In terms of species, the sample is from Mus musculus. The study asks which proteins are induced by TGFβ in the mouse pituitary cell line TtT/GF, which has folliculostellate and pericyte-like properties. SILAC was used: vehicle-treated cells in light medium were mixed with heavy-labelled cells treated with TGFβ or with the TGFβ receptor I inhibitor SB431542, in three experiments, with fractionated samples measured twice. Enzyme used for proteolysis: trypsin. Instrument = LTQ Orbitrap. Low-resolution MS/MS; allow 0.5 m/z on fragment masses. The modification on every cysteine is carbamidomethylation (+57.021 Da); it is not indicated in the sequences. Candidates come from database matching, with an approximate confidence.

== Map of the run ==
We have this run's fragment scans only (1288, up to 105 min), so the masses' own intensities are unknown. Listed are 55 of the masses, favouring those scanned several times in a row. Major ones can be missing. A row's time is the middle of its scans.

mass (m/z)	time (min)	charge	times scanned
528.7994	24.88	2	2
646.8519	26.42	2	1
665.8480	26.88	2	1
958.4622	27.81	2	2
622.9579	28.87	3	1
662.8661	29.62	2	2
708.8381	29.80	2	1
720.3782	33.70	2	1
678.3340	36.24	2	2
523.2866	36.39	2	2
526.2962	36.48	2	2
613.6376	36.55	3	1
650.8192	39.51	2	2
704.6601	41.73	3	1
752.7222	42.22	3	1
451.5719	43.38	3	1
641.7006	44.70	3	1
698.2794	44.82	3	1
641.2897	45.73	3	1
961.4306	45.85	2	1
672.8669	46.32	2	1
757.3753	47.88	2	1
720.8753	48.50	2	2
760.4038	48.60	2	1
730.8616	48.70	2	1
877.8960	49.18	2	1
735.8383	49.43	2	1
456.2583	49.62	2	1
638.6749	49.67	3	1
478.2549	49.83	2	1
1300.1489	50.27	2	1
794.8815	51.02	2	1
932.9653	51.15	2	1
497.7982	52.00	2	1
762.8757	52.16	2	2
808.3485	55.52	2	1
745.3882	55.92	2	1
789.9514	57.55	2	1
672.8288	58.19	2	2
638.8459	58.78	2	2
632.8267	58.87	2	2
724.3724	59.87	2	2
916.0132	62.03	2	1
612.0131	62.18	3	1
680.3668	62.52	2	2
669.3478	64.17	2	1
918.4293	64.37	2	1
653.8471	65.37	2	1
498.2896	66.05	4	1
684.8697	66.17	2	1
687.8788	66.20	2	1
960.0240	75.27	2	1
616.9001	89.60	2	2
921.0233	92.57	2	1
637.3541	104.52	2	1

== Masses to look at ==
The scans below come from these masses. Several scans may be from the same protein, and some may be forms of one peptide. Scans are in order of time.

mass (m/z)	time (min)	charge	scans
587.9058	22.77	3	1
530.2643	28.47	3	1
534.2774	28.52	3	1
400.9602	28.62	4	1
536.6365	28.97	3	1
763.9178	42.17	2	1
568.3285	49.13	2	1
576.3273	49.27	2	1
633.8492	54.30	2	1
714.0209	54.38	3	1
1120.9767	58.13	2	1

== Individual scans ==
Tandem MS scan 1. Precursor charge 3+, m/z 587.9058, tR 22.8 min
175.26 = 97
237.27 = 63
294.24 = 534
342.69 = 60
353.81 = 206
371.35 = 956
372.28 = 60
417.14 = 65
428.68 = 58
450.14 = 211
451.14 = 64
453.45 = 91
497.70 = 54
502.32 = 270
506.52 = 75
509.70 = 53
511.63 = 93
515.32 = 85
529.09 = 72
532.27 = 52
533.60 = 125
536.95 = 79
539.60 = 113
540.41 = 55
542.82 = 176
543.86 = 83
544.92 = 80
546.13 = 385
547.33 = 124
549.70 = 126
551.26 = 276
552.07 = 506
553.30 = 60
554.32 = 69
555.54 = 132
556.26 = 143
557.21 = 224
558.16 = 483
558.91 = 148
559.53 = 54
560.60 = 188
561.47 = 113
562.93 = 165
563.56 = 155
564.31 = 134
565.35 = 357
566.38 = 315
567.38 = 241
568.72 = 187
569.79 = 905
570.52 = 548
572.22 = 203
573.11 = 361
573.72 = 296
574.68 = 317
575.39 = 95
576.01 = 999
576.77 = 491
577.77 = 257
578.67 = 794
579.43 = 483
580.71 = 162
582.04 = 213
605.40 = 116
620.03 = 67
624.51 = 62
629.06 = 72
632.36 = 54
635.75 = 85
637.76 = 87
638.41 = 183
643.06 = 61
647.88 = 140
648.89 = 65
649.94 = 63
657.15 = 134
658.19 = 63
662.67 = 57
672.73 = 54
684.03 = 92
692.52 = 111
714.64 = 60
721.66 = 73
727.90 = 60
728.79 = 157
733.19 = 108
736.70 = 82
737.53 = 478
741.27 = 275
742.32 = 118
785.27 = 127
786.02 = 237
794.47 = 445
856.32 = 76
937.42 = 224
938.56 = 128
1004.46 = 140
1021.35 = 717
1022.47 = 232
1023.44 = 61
Peak labels: y1+ +R = 175.26; y3+ +CD = 450.14; y6+ +GPH = 741.27; y7+ +D = 856.32; y7++ = 428.68; y12++ = 737.53; b4+ = 605.40; b8+ = 1021.35; b9++ +G = 539.60; b12++ +PHC = 736.70; b13++ +D = 794.47; y8++ or b8-H2O++ = 502.32; b11++ or y11++ = 657.15; p-H2O+++ = 582.04; y3+ iso1 = 451.14; y6+ iso1 = 742.32; b8+ iso1 = 1022.47
Potential peptides: {"CQCRPGFDGPHCDR": "99%"}
Protein: Laminin subunit alpha-5 (Lama5, Q61001)

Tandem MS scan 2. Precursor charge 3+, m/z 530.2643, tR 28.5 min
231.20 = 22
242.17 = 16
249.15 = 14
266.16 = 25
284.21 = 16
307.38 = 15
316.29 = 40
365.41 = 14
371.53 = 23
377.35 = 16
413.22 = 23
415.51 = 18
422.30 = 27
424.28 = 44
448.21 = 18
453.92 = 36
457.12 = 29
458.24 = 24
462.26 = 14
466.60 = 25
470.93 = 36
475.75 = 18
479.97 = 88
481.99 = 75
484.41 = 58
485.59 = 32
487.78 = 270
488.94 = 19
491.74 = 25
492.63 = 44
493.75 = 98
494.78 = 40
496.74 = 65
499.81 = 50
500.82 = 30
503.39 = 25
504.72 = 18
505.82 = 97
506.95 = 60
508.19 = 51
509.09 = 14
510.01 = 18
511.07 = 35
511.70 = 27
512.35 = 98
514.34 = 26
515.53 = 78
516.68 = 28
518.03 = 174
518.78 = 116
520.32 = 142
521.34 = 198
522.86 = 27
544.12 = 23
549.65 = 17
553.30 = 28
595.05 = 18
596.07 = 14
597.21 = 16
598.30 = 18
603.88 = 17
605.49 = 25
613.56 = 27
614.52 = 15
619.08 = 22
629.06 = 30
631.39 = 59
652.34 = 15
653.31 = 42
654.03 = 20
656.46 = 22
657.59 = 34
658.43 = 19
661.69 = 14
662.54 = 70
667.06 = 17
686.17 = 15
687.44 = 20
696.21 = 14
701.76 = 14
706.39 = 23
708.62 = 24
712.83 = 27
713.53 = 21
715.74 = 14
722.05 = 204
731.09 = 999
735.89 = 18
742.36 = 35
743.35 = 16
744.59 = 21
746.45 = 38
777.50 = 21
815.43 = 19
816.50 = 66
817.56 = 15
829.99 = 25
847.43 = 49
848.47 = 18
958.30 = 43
Peak labels: y4+ = 484.41; y5+ +F = 631.39; y6+ +D = 746.45; y7+ +T = 847.43; y7++ = 424.28; y12++ = 731.09; y12+++ = 487.78; b6+ = 742.36; b8++ or y8-H2O++ = 479.97; b12++ or y12-H2O++ = 722.05; b6+ iso1 = 743.35; y7+ iso1 = 848.47
Potential peptides: {"KHEAFETDFTVHK": "99%"}
Protein: Spectrin alpha chain, non-erythrocytic 1 (Sptan1, P16546)

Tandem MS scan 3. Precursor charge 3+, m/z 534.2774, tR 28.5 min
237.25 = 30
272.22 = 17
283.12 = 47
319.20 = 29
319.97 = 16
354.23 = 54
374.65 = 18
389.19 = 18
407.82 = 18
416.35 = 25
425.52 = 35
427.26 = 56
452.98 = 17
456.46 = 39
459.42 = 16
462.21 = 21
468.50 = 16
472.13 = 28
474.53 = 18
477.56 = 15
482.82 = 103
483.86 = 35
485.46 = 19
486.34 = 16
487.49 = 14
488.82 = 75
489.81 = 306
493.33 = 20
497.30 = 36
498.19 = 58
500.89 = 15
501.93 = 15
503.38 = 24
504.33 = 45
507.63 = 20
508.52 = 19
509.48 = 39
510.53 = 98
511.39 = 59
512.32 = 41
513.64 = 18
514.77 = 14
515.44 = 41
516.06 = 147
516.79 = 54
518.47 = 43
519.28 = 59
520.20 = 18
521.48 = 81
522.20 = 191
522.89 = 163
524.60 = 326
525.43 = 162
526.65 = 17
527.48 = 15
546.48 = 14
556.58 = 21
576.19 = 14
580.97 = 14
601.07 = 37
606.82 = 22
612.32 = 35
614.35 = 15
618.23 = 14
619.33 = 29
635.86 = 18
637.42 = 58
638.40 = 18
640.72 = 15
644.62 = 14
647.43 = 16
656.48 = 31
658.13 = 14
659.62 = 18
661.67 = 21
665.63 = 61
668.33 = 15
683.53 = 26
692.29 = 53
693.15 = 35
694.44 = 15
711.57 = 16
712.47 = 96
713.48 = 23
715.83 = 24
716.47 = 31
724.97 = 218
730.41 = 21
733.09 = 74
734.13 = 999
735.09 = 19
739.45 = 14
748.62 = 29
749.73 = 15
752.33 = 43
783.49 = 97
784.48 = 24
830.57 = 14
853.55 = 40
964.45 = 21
Peak labels: y5+ = 637.42; y6+ +D = 752.33; y7+ +T = 853.55; y7++ = 427.26; y12++ = 734.13; y12+++ = 489.81; b8+ = 964.45; b10++ +FT = 606.82; b8++ or y8-H2O++ = 482.82; b12++ or y12-H2O++ = 724.97; y5+ iso1 = 638.40
Potential peptides: {"K[Label:13C(6)]HEAFETDFTVHK[Label:13C(6)]": "99%"}
Protein: Spectrin alpha chain, non-erythrocytic 1 (Sptan1, P16546)

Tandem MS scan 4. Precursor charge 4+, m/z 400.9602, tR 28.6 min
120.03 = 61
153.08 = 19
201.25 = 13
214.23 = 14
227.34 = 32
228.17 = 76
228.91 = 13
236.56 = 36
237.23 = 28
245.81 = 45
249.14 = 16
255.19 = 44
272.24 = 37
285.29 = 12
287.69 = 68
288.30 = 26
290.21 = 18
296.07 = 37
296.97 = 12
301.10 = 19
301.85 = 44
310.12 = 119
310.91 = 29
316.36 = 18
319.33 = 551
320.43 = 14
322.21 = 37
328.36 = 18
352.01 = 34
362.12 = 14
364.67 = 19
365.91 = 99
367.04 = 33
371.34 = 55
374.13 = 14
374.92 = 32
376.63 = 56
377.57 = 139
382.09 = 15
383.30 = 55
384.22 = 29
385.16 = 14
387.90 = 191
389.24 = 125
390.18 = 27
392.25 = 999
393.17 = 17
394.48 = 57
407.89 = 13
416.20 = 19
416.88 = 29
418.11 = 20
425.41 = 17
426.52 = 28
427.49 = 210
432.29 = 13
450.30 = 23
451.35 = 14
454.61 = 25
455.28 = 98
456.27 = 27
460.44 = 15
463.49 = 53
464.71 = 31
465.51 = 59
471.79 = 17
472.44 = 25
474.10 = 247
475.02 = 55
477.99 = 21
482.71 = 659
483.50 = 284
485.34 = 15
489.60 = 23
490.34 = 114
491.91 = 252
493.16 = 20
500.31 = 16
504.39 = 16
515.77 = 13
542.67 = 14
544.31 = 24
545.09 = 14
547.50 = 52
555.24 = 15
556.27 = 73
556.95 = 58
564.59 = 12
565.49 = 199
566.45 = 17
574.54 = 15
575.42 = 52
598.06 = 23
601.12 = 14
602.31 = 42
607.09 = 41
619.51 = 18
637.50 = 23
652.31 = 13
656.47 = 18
Peak labels: y3+ +VHK[Label:13C(6)] = 389.24; y4+ +T = 490.34; y5+ +F = 637.50; y5++ = 319.33; y7++ +TD = 427.49; y8++ +E = 491.91; y9++ +F = 565.49; y9+++ = 377.57; b5++ = 310.12; b8++ +ETD = 482.71; b4-NH3+ = 455.28; b6-H2O++ = 365.91; b8-H2O++ or b8-NH3++ = 474.10; immonium F = 120.03; y3+ iso1 = 390.18; b4-NH3+ iso1 = 456.27
Potential peptides: {"K[Label:13C(6)]HEAFETDFTVHK[Label:13C(6)]": "99%"}
Protein: Spectrin alpha chain, non-erythrocytic 1 (Sptan1, P16546)

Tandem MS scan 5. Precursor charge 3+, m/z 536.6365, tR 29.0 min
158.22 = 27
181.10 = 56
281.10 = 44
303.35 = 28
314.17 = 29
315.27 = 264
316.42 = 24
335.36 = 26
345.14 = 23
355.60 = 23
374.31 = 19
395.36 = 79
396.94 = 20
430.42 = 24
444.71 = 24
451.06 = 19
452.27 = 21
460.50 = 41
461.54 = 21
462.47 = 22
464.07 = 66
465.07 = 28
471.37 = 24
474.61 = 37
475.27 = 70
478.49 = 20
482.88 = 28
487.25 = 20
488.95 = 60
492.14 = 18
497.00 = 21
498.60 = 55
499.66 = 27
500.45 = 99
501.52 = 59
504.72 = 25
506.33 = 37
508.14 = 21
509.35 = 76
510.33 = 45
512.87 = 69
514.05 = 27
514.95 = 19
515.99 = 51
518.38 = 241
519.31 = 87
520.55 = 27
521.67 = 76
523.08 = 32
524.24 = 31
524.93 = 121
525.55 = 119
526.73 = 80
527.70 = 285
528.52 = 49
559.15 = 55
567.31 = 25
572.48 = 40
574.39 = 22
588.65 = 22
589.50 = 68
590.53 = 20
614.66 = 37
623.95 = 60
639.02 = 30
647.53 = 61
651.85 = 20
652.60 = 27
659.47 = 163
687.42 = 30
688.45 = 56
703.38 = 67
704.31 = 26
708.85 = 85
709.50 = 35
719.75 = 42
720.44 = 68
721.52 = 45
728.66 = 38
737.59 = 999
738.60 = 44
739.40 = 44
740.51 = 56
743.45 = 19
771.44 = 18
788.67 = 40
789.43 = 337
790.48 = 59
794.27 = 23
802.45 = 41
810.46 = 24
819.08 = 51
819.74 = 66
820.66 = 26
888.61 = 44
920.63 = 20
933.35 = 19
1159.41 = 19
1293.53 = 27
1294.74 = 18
Peak labels: y1+ +R[Label:13C(6)] = 181.10; y2+ +K[Label:13C(6)] = 315.27; y3+ +D = 430.42; y5+ +EE = 688.45; y6+ +T = 789.43; y7+ +V = 888.61; y9++ +NM = 567.31; y10++ +I = 623.95; y11++ +A = 659.47; y12++ +V = 708.85; y13++ +G = 737.59; b5+ = 475.27; b6+ +N = 589.50; b7+ +M = 720.44; b9+ +VT = 920.63; b10++ +E = 525.55; b6+ iso1 = 590.53; y6+ iso1 = 790.48
Potential peptides: {"K[Label:13C(6)]GVAINMVTEEDK[Label:13C(6)]R[Label:13C(6)]": "99%"}
Protein: Eukaryotic initiation factor 4A-I (Eif4a1, P60843)

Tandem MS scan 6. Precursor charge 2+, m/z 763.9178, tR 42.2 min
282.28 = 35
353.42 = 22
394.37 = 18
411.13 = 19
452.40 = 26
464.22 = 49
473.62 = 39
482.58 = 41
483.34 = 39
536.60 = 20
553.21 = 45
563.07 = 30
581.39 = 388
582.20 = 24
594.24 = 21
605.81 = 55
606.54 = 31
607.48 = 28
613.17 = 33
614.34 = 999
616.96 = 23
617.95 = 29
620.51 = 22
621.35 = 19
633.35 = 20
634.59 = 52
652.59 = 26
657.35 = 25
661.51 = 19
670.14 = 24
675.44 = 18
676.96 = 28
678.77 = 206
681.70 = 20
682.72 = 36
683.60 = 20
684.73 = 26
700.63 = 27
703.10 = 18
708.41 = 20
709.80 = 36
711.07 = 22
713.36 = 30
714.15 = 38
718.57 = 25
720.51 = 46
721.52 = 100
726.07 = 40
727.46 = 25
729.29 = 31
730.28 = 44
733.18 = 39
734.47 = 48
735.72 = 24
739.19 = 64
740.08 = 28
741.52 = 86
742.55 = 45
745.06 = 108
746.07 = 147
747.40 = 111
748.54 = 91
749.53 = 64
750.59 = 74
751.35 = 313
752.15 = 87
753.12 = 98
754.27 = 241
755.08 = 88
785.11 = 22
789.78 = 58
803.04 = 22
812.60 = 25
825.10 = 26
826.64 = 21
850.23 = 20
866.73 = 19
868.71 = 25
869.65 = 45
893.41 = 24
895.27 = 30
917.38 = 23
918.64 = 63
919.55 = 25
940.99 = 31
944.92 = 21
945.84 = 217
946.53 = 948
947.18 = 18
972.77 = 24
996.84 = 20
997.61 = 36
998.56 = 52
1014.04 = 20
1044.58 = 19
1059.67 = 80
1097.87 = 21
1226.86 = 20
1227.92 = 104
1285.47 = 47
Peak labels: y8+ = 634.59; y9+ +S = 721.52; y11+ +PQ = 946.53; y12+ +L = 1059.67; y14+ +PA = 1227.92; y14++ = 614.34; b6+ = 581.39; b3-H2O+ = 282.28; b7+ or y15++ = 678.77; b6+ iso1 = 582.20
Potential peptides: {"AVEPALPQSPAGGAGAK[Label:13C(6)]": "25%"}
Protein: Ribosome biogenesis protein SLX9 homolog (Slx9, P58468), if the peptide is right

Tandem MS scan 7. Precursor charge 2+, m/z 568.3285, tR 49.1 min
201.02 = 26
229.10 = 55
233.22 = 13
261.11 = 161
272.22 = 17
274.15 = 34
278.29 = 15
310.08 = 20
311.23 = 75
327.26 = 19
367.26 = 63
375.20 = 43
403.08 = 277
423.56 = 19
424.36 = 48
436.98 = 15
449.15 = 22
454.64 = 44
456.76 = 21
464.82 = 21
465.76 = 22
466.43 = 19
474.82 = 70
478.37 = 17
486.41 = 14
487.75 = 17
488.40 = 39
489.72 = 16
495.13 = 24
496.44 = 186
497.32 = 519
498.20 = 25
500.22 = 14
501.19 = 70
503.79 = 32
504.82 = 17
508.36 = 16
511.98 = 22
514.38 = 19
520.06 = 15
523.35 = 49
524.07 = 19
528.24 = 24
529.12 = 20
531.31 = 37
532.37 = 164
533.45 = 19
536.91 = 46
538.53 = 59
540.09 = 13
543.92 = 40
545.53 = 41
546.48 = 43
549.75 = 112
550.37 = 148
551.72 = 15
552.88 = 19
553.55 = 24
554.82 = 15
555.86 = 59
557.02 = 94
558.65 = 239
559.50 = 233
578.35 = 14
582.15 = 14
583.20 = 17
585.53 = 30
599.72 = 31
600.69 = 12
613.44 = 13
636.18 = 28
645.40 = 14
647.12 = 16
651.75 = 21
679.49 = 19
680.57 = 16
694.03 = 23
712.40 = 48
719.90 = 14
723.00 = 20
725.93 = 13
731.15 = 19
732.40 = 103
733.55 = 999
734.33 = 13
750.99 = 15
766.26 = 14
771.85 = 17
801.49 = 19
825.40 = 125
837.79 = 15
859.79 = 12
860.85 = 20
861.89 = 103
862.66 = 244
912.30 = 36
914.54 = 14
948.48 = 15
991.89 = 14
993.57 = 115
Peak labels: y3+ +SAK[Label:13C(6)] = 311.23; y4+ +I = 424.36; y5+ +V = 523.35; y7+ +PI = 733.55; y7++ = 367.26; y8+ +E = 862.66; y9+ +M = 993.57; y9++ = 497.32; b3+ +AAM = 274.15; b4+ +E = 403.08; b7+ +PIV = 712.40; b8+ +I = 825.40; a4+ = 375.20
Potential peptides: {"AAMEPIVISAK[Label:13C(6)]": "99%"}
Protein: Talin-1 (Tln1, P26039)

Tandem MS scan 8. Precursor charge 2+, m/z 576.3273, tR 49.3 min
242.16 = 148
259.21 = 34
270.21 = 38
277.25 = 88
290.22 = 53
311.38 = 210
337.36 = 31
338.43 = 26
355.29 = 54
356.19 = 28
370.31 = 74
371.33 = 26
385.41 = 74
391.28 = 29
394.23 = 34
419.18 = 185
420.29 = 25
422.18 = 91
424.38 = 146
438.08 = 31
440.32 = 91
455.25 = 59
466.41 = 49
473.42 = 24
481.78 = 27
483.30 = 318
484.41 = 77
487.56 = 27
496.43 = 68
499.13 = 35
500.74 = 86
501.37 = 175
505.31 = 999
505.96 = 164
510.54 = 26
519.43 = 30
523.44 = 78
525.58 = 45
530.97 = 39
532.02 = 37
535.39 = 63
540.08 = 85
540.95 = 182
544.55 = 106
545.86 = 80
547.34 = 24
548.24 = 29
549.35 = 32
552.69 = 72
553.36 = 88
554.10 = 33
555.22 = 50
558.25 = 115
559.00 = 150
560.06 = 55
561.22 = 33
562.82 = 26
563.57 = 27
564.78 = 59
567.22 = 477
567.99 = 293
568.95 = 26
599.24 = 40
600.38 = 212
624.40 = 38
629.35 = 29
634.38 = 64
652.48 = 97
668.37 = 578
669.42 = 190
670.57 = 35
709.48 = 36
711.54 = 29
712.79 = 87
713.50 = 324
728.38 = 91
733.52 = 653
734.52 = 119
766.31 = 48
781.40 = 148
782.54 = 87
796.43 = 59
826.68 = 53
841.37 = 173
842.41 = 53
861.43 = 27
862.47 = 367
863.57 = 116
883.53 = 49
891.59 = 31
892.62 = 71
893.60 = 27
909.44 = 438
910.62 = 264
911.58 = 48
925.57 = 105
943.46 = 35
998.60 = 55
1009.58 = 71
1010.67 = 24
Relative to scan 7, the neutral mass is about 16.00 Da heavier. Recurring here: that scan's y3+, y4+, y5+, y7+ and y8+. Shifted by that mass: that scan's b3+ to 290.22, b4+ to 419.18, b7+ to 728.38, b8+ to 841.37, y9+ to 1009.58.
Peak labels: y3+ +SAK[Label:13C(6)] = 311.38; y4+ +I = 424.38; y5+ +V = 523.44; y7+ +PI = 733.52; y8+ +E = 862.47; y9+ +M[Oxidation] = 1009.58; y9++ = 505.31; y10++ +A = 540.95; b3+ +AAM[Oxidation] = 290.22; b4+ +E = 419.18; b6+ +PI = 629.35; b7+ +V = 728.38; b8+ +I = 841.37; a4+ = 391.28; p-H2O++ = 567.22; b4+ iso1 = 420.29; y7+ iso1 = 734.52; b8+ iso1 = 842.41; y8+ iso1 = 863.57; y9+ iso1 = 1010.67
Potential peptides: {"AAM[Oxidation]EPIVISAK[Label:13C(6)]": "99%"}
Protein: Talin-1 (Tln1, P26039)

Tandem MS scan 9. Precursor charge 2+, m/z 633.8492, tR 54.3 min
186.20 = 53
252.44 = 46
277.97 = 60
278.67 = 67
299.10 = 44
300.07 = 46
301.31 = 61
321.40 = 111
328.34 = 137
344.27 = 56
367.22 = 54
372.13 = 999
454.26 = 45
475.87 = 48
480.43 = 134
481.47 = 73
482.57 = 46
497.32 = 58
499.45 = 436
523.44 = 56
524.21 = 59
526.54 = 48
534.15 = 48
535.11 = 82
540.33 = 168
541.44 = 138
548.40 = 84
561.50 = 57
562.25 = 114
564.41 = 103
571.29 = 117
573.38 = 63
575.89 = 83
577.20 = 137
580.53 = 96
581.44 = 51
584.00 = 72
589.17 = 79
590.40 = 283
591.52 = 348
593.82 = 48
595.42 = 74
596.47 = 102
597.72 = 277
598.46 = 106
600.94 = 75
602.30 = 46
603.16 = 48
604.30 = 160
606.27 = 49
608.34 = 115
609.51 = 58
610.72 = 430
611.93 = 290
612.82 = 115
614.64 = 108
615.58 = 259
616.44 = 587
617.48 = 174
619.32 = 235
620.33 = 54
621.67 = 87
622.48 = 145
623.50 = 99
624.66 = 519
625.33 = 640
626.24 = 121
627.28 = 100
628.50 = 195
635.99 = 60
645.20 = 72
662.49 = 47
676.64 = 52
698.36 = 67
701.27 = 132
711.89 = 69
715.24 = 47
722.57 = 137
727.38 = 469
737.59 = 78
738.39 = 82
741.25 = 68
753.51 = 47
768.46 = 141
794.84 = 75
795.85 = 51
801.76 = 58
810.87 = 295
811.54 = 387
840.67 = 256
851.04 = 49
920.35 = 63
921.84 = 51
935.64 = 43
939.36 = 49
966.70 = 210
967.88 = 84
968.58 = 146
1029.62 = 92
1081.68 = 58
Peak labels: y2+ +FR[Label:13C(6)] = 328.34; y4+ +GN = 499.45; y5+ +E = 628.50; y6+ +V = 727.38; y8+ +QL = 968.58; y9+ +L = 1081.68; b2+ +GQ = 186.20; b5+ +LQL = 540.33; b7+ +VE = 768.46; b6-NH3+ = 622.48; p-H2O++ = 625.33
Potential peptides: {"GQLQLVEGNFR[Label:13C(6)]": "99%"}
Protein: Laminin subunit alpha-5 (Lama5, Q61001)

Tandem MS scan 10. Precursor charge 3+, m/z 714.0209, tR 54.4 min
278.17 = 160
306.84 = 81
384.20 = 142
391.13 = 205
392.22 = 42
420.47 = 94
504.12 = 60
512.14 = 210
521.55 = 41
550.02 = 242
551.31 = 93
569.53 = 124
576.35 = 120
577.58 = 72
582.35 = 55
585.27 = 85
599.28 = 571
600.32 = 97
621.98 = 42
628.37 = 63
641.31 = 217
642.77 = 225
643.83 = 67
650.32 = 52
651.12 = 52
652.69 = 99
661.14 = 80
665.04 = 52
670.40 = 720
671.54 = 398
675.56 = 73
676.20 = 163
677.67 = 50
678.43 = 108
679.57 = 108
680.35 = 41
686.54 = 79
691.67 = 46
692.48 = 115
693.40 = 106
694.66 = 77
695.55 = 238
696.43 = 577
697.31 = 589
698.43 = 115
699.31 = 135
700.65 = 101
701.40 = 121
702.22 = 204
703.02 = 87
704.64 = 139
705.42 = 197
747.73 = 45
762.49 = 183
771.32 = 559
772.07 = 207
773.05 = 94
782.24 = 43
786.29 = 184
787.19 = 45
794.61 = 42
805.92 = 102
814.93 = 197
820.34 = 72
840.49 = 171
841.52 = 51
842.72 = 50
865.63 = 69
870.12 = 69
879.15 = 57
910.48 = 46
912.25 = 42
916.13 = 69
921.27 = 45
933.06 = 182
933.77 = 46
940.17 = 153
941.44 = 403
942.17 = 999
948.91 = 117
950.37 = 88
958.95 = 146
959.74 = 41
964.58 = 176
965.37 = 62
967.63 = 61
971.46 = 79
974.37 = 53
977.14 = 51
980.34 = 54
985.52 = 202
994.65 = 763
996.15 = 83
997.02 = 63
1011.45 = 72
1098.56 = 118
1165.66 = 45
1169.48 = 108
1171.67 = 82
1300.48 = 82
Peak labels: y3+ +CAK[Label:13C(6)] = 384.20; y4+ +Q = 512.14; y5+ +S = 599.28; y7+ +QL = 840.49; y8+ +M = 971.46; y12++ = 665.04; y14++ +QD = 786.29; y17++ +PTI = 942.17; b7+ = 697.31; b10+ +DQA = 1011.45; b11+ +S = 1098.56; b11++ = 550.02; b12+ +A = 1169.48; b12++ = 585.27; b13+ +M = 1300.48; b15++ +QL = 771.32; b16++ +S = 814.93; b17++ +Q = 879.15; b18++ +C = 958.95; b19++ +A = 994.65; b6-H2O+ = 551.31; b12-H2O++ = 576.35; b15-H2O++ = 762.49; b16-H2O++ = 805.92; b19-H2O++ = 985.52; y5+ iso1 = 600.32; b7+ iso1 = 698.43; y7+ iso1 = 841.52
Potential peptides: {"ASVPTIQDQASAMQLSQCAK[Label:13C(6)]": "99%"}
Protein: Talin-1 (Tln1, P26039)

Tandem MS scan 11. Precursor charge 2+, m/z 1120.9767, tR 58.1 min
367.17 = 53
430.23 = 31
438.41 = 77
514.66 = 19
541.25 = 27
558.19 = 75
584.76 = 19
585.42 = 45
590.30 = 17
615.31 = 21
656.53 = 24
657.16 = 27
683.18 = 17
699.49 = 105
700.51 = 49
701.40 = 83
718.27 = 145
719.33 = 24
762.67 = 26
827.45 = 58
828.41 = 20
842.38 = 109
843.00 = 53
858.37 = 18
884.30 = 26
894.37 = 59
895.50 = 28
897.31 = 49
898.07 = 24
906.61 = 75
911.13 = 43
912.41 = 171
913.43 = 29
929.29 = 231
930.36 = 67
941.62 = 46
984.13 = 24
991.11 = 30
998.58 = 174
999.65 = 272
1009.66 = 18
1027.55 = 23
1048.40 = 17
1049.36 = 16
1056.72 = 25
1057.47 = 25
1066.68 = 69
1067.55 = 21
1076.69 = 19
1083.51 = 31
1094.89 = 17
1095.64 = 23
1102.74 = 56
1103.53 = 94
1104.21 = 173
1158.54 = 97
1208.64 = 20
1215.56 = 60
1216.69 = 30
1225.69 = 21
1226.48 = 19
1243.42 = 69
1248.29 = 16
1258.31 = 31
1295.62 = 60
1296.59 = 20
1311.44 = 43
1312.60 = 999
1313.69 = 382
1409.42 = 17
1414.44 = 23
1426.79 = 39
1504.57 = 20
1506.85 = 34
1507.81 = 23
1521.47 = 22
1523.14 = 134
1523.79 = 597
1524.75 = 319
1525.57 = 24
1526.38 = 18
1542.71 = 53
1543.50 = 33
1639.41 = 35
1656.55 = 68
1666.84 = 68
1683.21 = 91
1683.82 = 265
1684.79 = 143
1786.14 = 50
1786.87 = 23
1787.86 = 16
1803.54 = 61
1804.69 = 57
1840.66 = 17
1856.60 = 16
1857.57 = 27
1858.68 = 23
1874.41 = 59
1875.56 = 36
Peak labels: y2+ +WR[Label:13C(6)] = 367.17; y3+ +A = 438.41; y4+ +F = 585.42; y5+ +N = 699.49; y6+ +Q = 827.45; y7+ +N = 941.62; y8+ +G = 998.58; y9+ +C = 1158.54; y11+ +PG = 1312.60; y12+ +N = 1426.79; y13+ +P = 1523.79; y14+ +C = 1683.82; y14++ = 842.38; y15++ +Q = 906.61; y16++ +W = 999.65; b4+ = 430.23; b5+ +Q = 558.19; b6+ +C = 718.27; b8+ +PN = 929.29; b10+ +PG = 1083.51; b11+ +C = 1243.42; b13+ +GN = 1414.44; b14+ +Q = 1542.71; b15+ +N = 1656.55; b16+ +F = 1803.54; y11-NH3+ = 1295.62; y14-NH3+ = 1666.84; b5-NH3+ = 541.25; b6-NH3+ = 701.40; b8-NH3+ = 912.41; y5+ iso1 = 700.51; b6+ iso1 = 719.33; y6+ iso1 = 828.41; b8-NH3+ iso1 = 913.43; b8+ iso1 = 930.36; y11-NH3+ iso1 = 1296.59; y11+ iso1 = 1313.69; y13+ iso1 = 1524.75; y14+ iso1 = 1684.79; b16+ iso1 = 1804.69
Potential peptides: {"AGDWQCPNPGCGNQNFAWR[Label:13C(6)]": "99%"}
Protein: RNA-binding protein EWS (Ewsr1, Q61545)

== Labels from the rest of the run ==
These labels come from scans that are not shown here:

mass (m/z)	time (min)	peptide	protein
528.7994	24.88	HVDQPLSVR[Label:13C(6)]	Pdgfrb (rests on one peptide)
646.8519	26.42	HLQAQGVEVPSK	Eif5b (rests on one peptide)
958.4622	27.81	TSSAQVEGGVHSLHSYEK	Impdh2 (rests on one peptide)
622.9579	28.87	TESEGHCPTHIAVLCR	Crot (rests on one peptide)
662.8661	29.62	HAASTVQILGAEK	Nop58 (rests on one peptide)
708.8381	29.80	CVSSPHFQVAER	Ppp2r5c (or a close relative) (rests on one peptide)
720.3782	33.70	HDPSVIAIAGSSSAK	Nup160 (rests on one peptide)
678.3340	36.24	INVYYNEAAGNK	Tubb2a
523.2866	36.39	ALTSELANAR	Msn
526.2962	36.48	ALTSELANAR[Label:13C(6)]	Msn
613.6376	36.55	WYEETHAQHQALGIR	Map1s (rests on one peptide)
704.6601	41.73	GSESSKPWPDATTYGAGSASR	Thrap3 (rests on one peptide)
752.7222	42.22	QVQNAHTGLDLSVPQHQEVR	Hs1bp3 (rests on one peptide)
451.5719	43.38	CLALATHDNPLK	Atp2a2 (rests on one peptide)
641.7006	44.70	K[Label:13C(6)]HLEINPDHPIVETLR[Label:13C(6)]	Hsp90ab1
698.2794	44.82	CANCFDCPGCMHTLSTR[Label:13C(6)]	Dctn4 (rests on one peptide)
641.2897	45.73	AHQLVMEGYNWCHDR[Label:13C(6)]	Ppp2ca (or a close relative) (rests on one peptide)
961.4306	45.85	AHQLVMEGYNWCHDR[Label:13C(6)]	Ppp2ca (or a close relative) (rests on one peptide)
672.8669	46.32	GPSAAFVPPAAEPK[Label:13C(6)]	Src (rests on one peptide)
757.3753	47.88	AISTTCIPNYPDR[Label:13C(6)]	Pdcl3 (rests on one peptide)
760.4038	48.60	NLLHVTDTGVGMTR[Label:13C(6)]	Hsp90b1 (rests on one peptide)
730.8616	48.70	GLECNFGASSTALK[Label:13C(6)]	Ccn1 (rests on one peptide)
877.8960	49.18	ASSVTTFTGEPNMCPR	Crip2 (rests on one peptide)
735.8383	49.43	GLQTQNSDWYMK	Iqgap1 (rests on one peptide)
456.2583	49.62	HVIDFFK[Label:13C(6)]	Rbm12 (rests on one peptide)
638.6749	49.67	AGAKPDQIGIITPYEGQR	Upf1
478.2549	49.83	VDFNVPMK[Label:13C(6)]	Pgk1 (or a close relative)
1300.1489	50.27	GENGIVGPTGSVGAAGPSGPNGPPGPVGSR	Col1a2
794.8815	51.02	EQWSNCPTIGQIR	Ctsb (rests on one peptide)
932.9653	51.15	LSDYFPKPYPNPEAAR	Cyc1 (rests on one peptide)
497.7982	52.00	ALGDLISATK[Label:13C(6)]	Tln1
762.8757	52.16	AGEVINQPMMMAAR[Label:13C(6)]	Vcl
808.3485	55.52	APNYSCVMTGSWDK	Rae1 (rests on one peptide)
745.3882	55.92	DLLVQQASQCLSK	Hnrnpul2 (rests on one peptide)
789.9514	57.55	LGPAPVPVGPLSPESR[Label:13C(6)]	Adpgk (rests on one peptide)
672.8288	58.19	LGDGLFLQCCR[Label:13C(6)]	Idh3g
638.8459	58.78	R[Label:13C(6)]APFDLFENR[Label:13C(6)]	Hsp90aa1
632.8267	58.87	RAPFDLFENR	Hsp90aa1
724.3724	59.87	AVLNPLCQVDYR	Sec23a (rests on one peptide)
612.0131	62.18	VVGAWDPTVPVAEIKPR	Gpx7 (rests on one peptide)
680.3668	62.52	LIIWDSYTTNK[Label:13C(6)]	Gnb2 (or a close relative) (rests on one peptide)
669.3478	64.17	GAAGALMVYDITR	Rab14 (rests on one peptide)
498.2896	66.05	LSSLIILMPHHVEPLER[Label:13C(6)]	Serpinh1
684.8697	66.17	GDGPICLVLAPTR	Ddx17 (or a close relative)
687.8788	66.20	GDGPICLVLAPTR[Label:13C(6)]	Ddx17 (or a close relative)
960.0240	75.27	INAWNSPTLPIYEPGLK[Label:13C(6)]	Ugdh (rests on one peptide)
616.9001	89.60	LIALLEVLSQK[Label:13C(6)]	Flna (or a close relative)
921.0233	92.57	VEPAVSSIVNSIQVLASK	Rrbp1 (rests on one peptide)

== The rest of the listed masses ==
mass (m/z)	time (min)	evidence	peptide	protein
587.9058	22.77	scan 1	CQCRPGFDGPHCDR	Lama5
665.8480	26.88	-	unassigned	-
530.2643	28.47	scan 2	KHEAFETDFTVHK	Sptan1
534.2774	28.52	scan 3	K[Label:13C(6)]HEAFETDFTVHK[Label:13C(6)]	Sptan1
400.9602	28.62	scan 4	K[Label:13C(6)]HEAFETDFTVHK[Label:13C(6)]	Sptan1
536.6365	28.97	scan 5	K[Label:13C(6)]GVAINMVTEEDK[Label:13C(6)]R[Label:13C(6)]	Eif4a1
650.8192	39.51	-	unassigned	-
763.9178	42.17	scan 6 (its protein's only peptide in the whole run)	AVEPALPQSPAGGAGAK[Label:13C(6)] (only a guess)	Slx9, if the peptide is right (rests on one peptide)
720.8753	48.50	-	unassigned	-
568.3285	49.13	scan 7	AAMEPIVISAK[Label:13C(6)]	Tln1
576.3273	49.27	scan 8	AAM[Oxidation]EPIVISAK[Label:13C(6)]	Tln1
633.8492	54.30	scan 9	GQLQLVEGNFR[Label:13C(6)]	Lama5
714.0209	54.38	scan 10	ASVPTIQDQASAMQLSQCAK[Label:13C(6)]	Tln1
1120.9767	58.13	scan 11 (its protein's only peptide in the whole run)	AGDWQCPNPGCGNQNFAWR[Label:13C(6)]	Ewsr1 (rests on one peptide)
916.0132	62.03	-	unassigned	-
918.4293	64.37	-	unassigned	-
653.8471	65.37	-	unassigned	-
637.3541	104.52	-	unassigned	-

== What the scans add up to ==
- Scans 1 and 9: 2 peptides of Laminin subunit alpha-5 (Lama5, Q61001). These scans cover residues 611-624 and 1761-1771 of its 3718 residues.
- Scans 7, 8 and 10: 2 peptides of Talin-1 (Tln1, P26039). These scans cover residues 1006-1025 and 1594-1604 of its 2541 residues.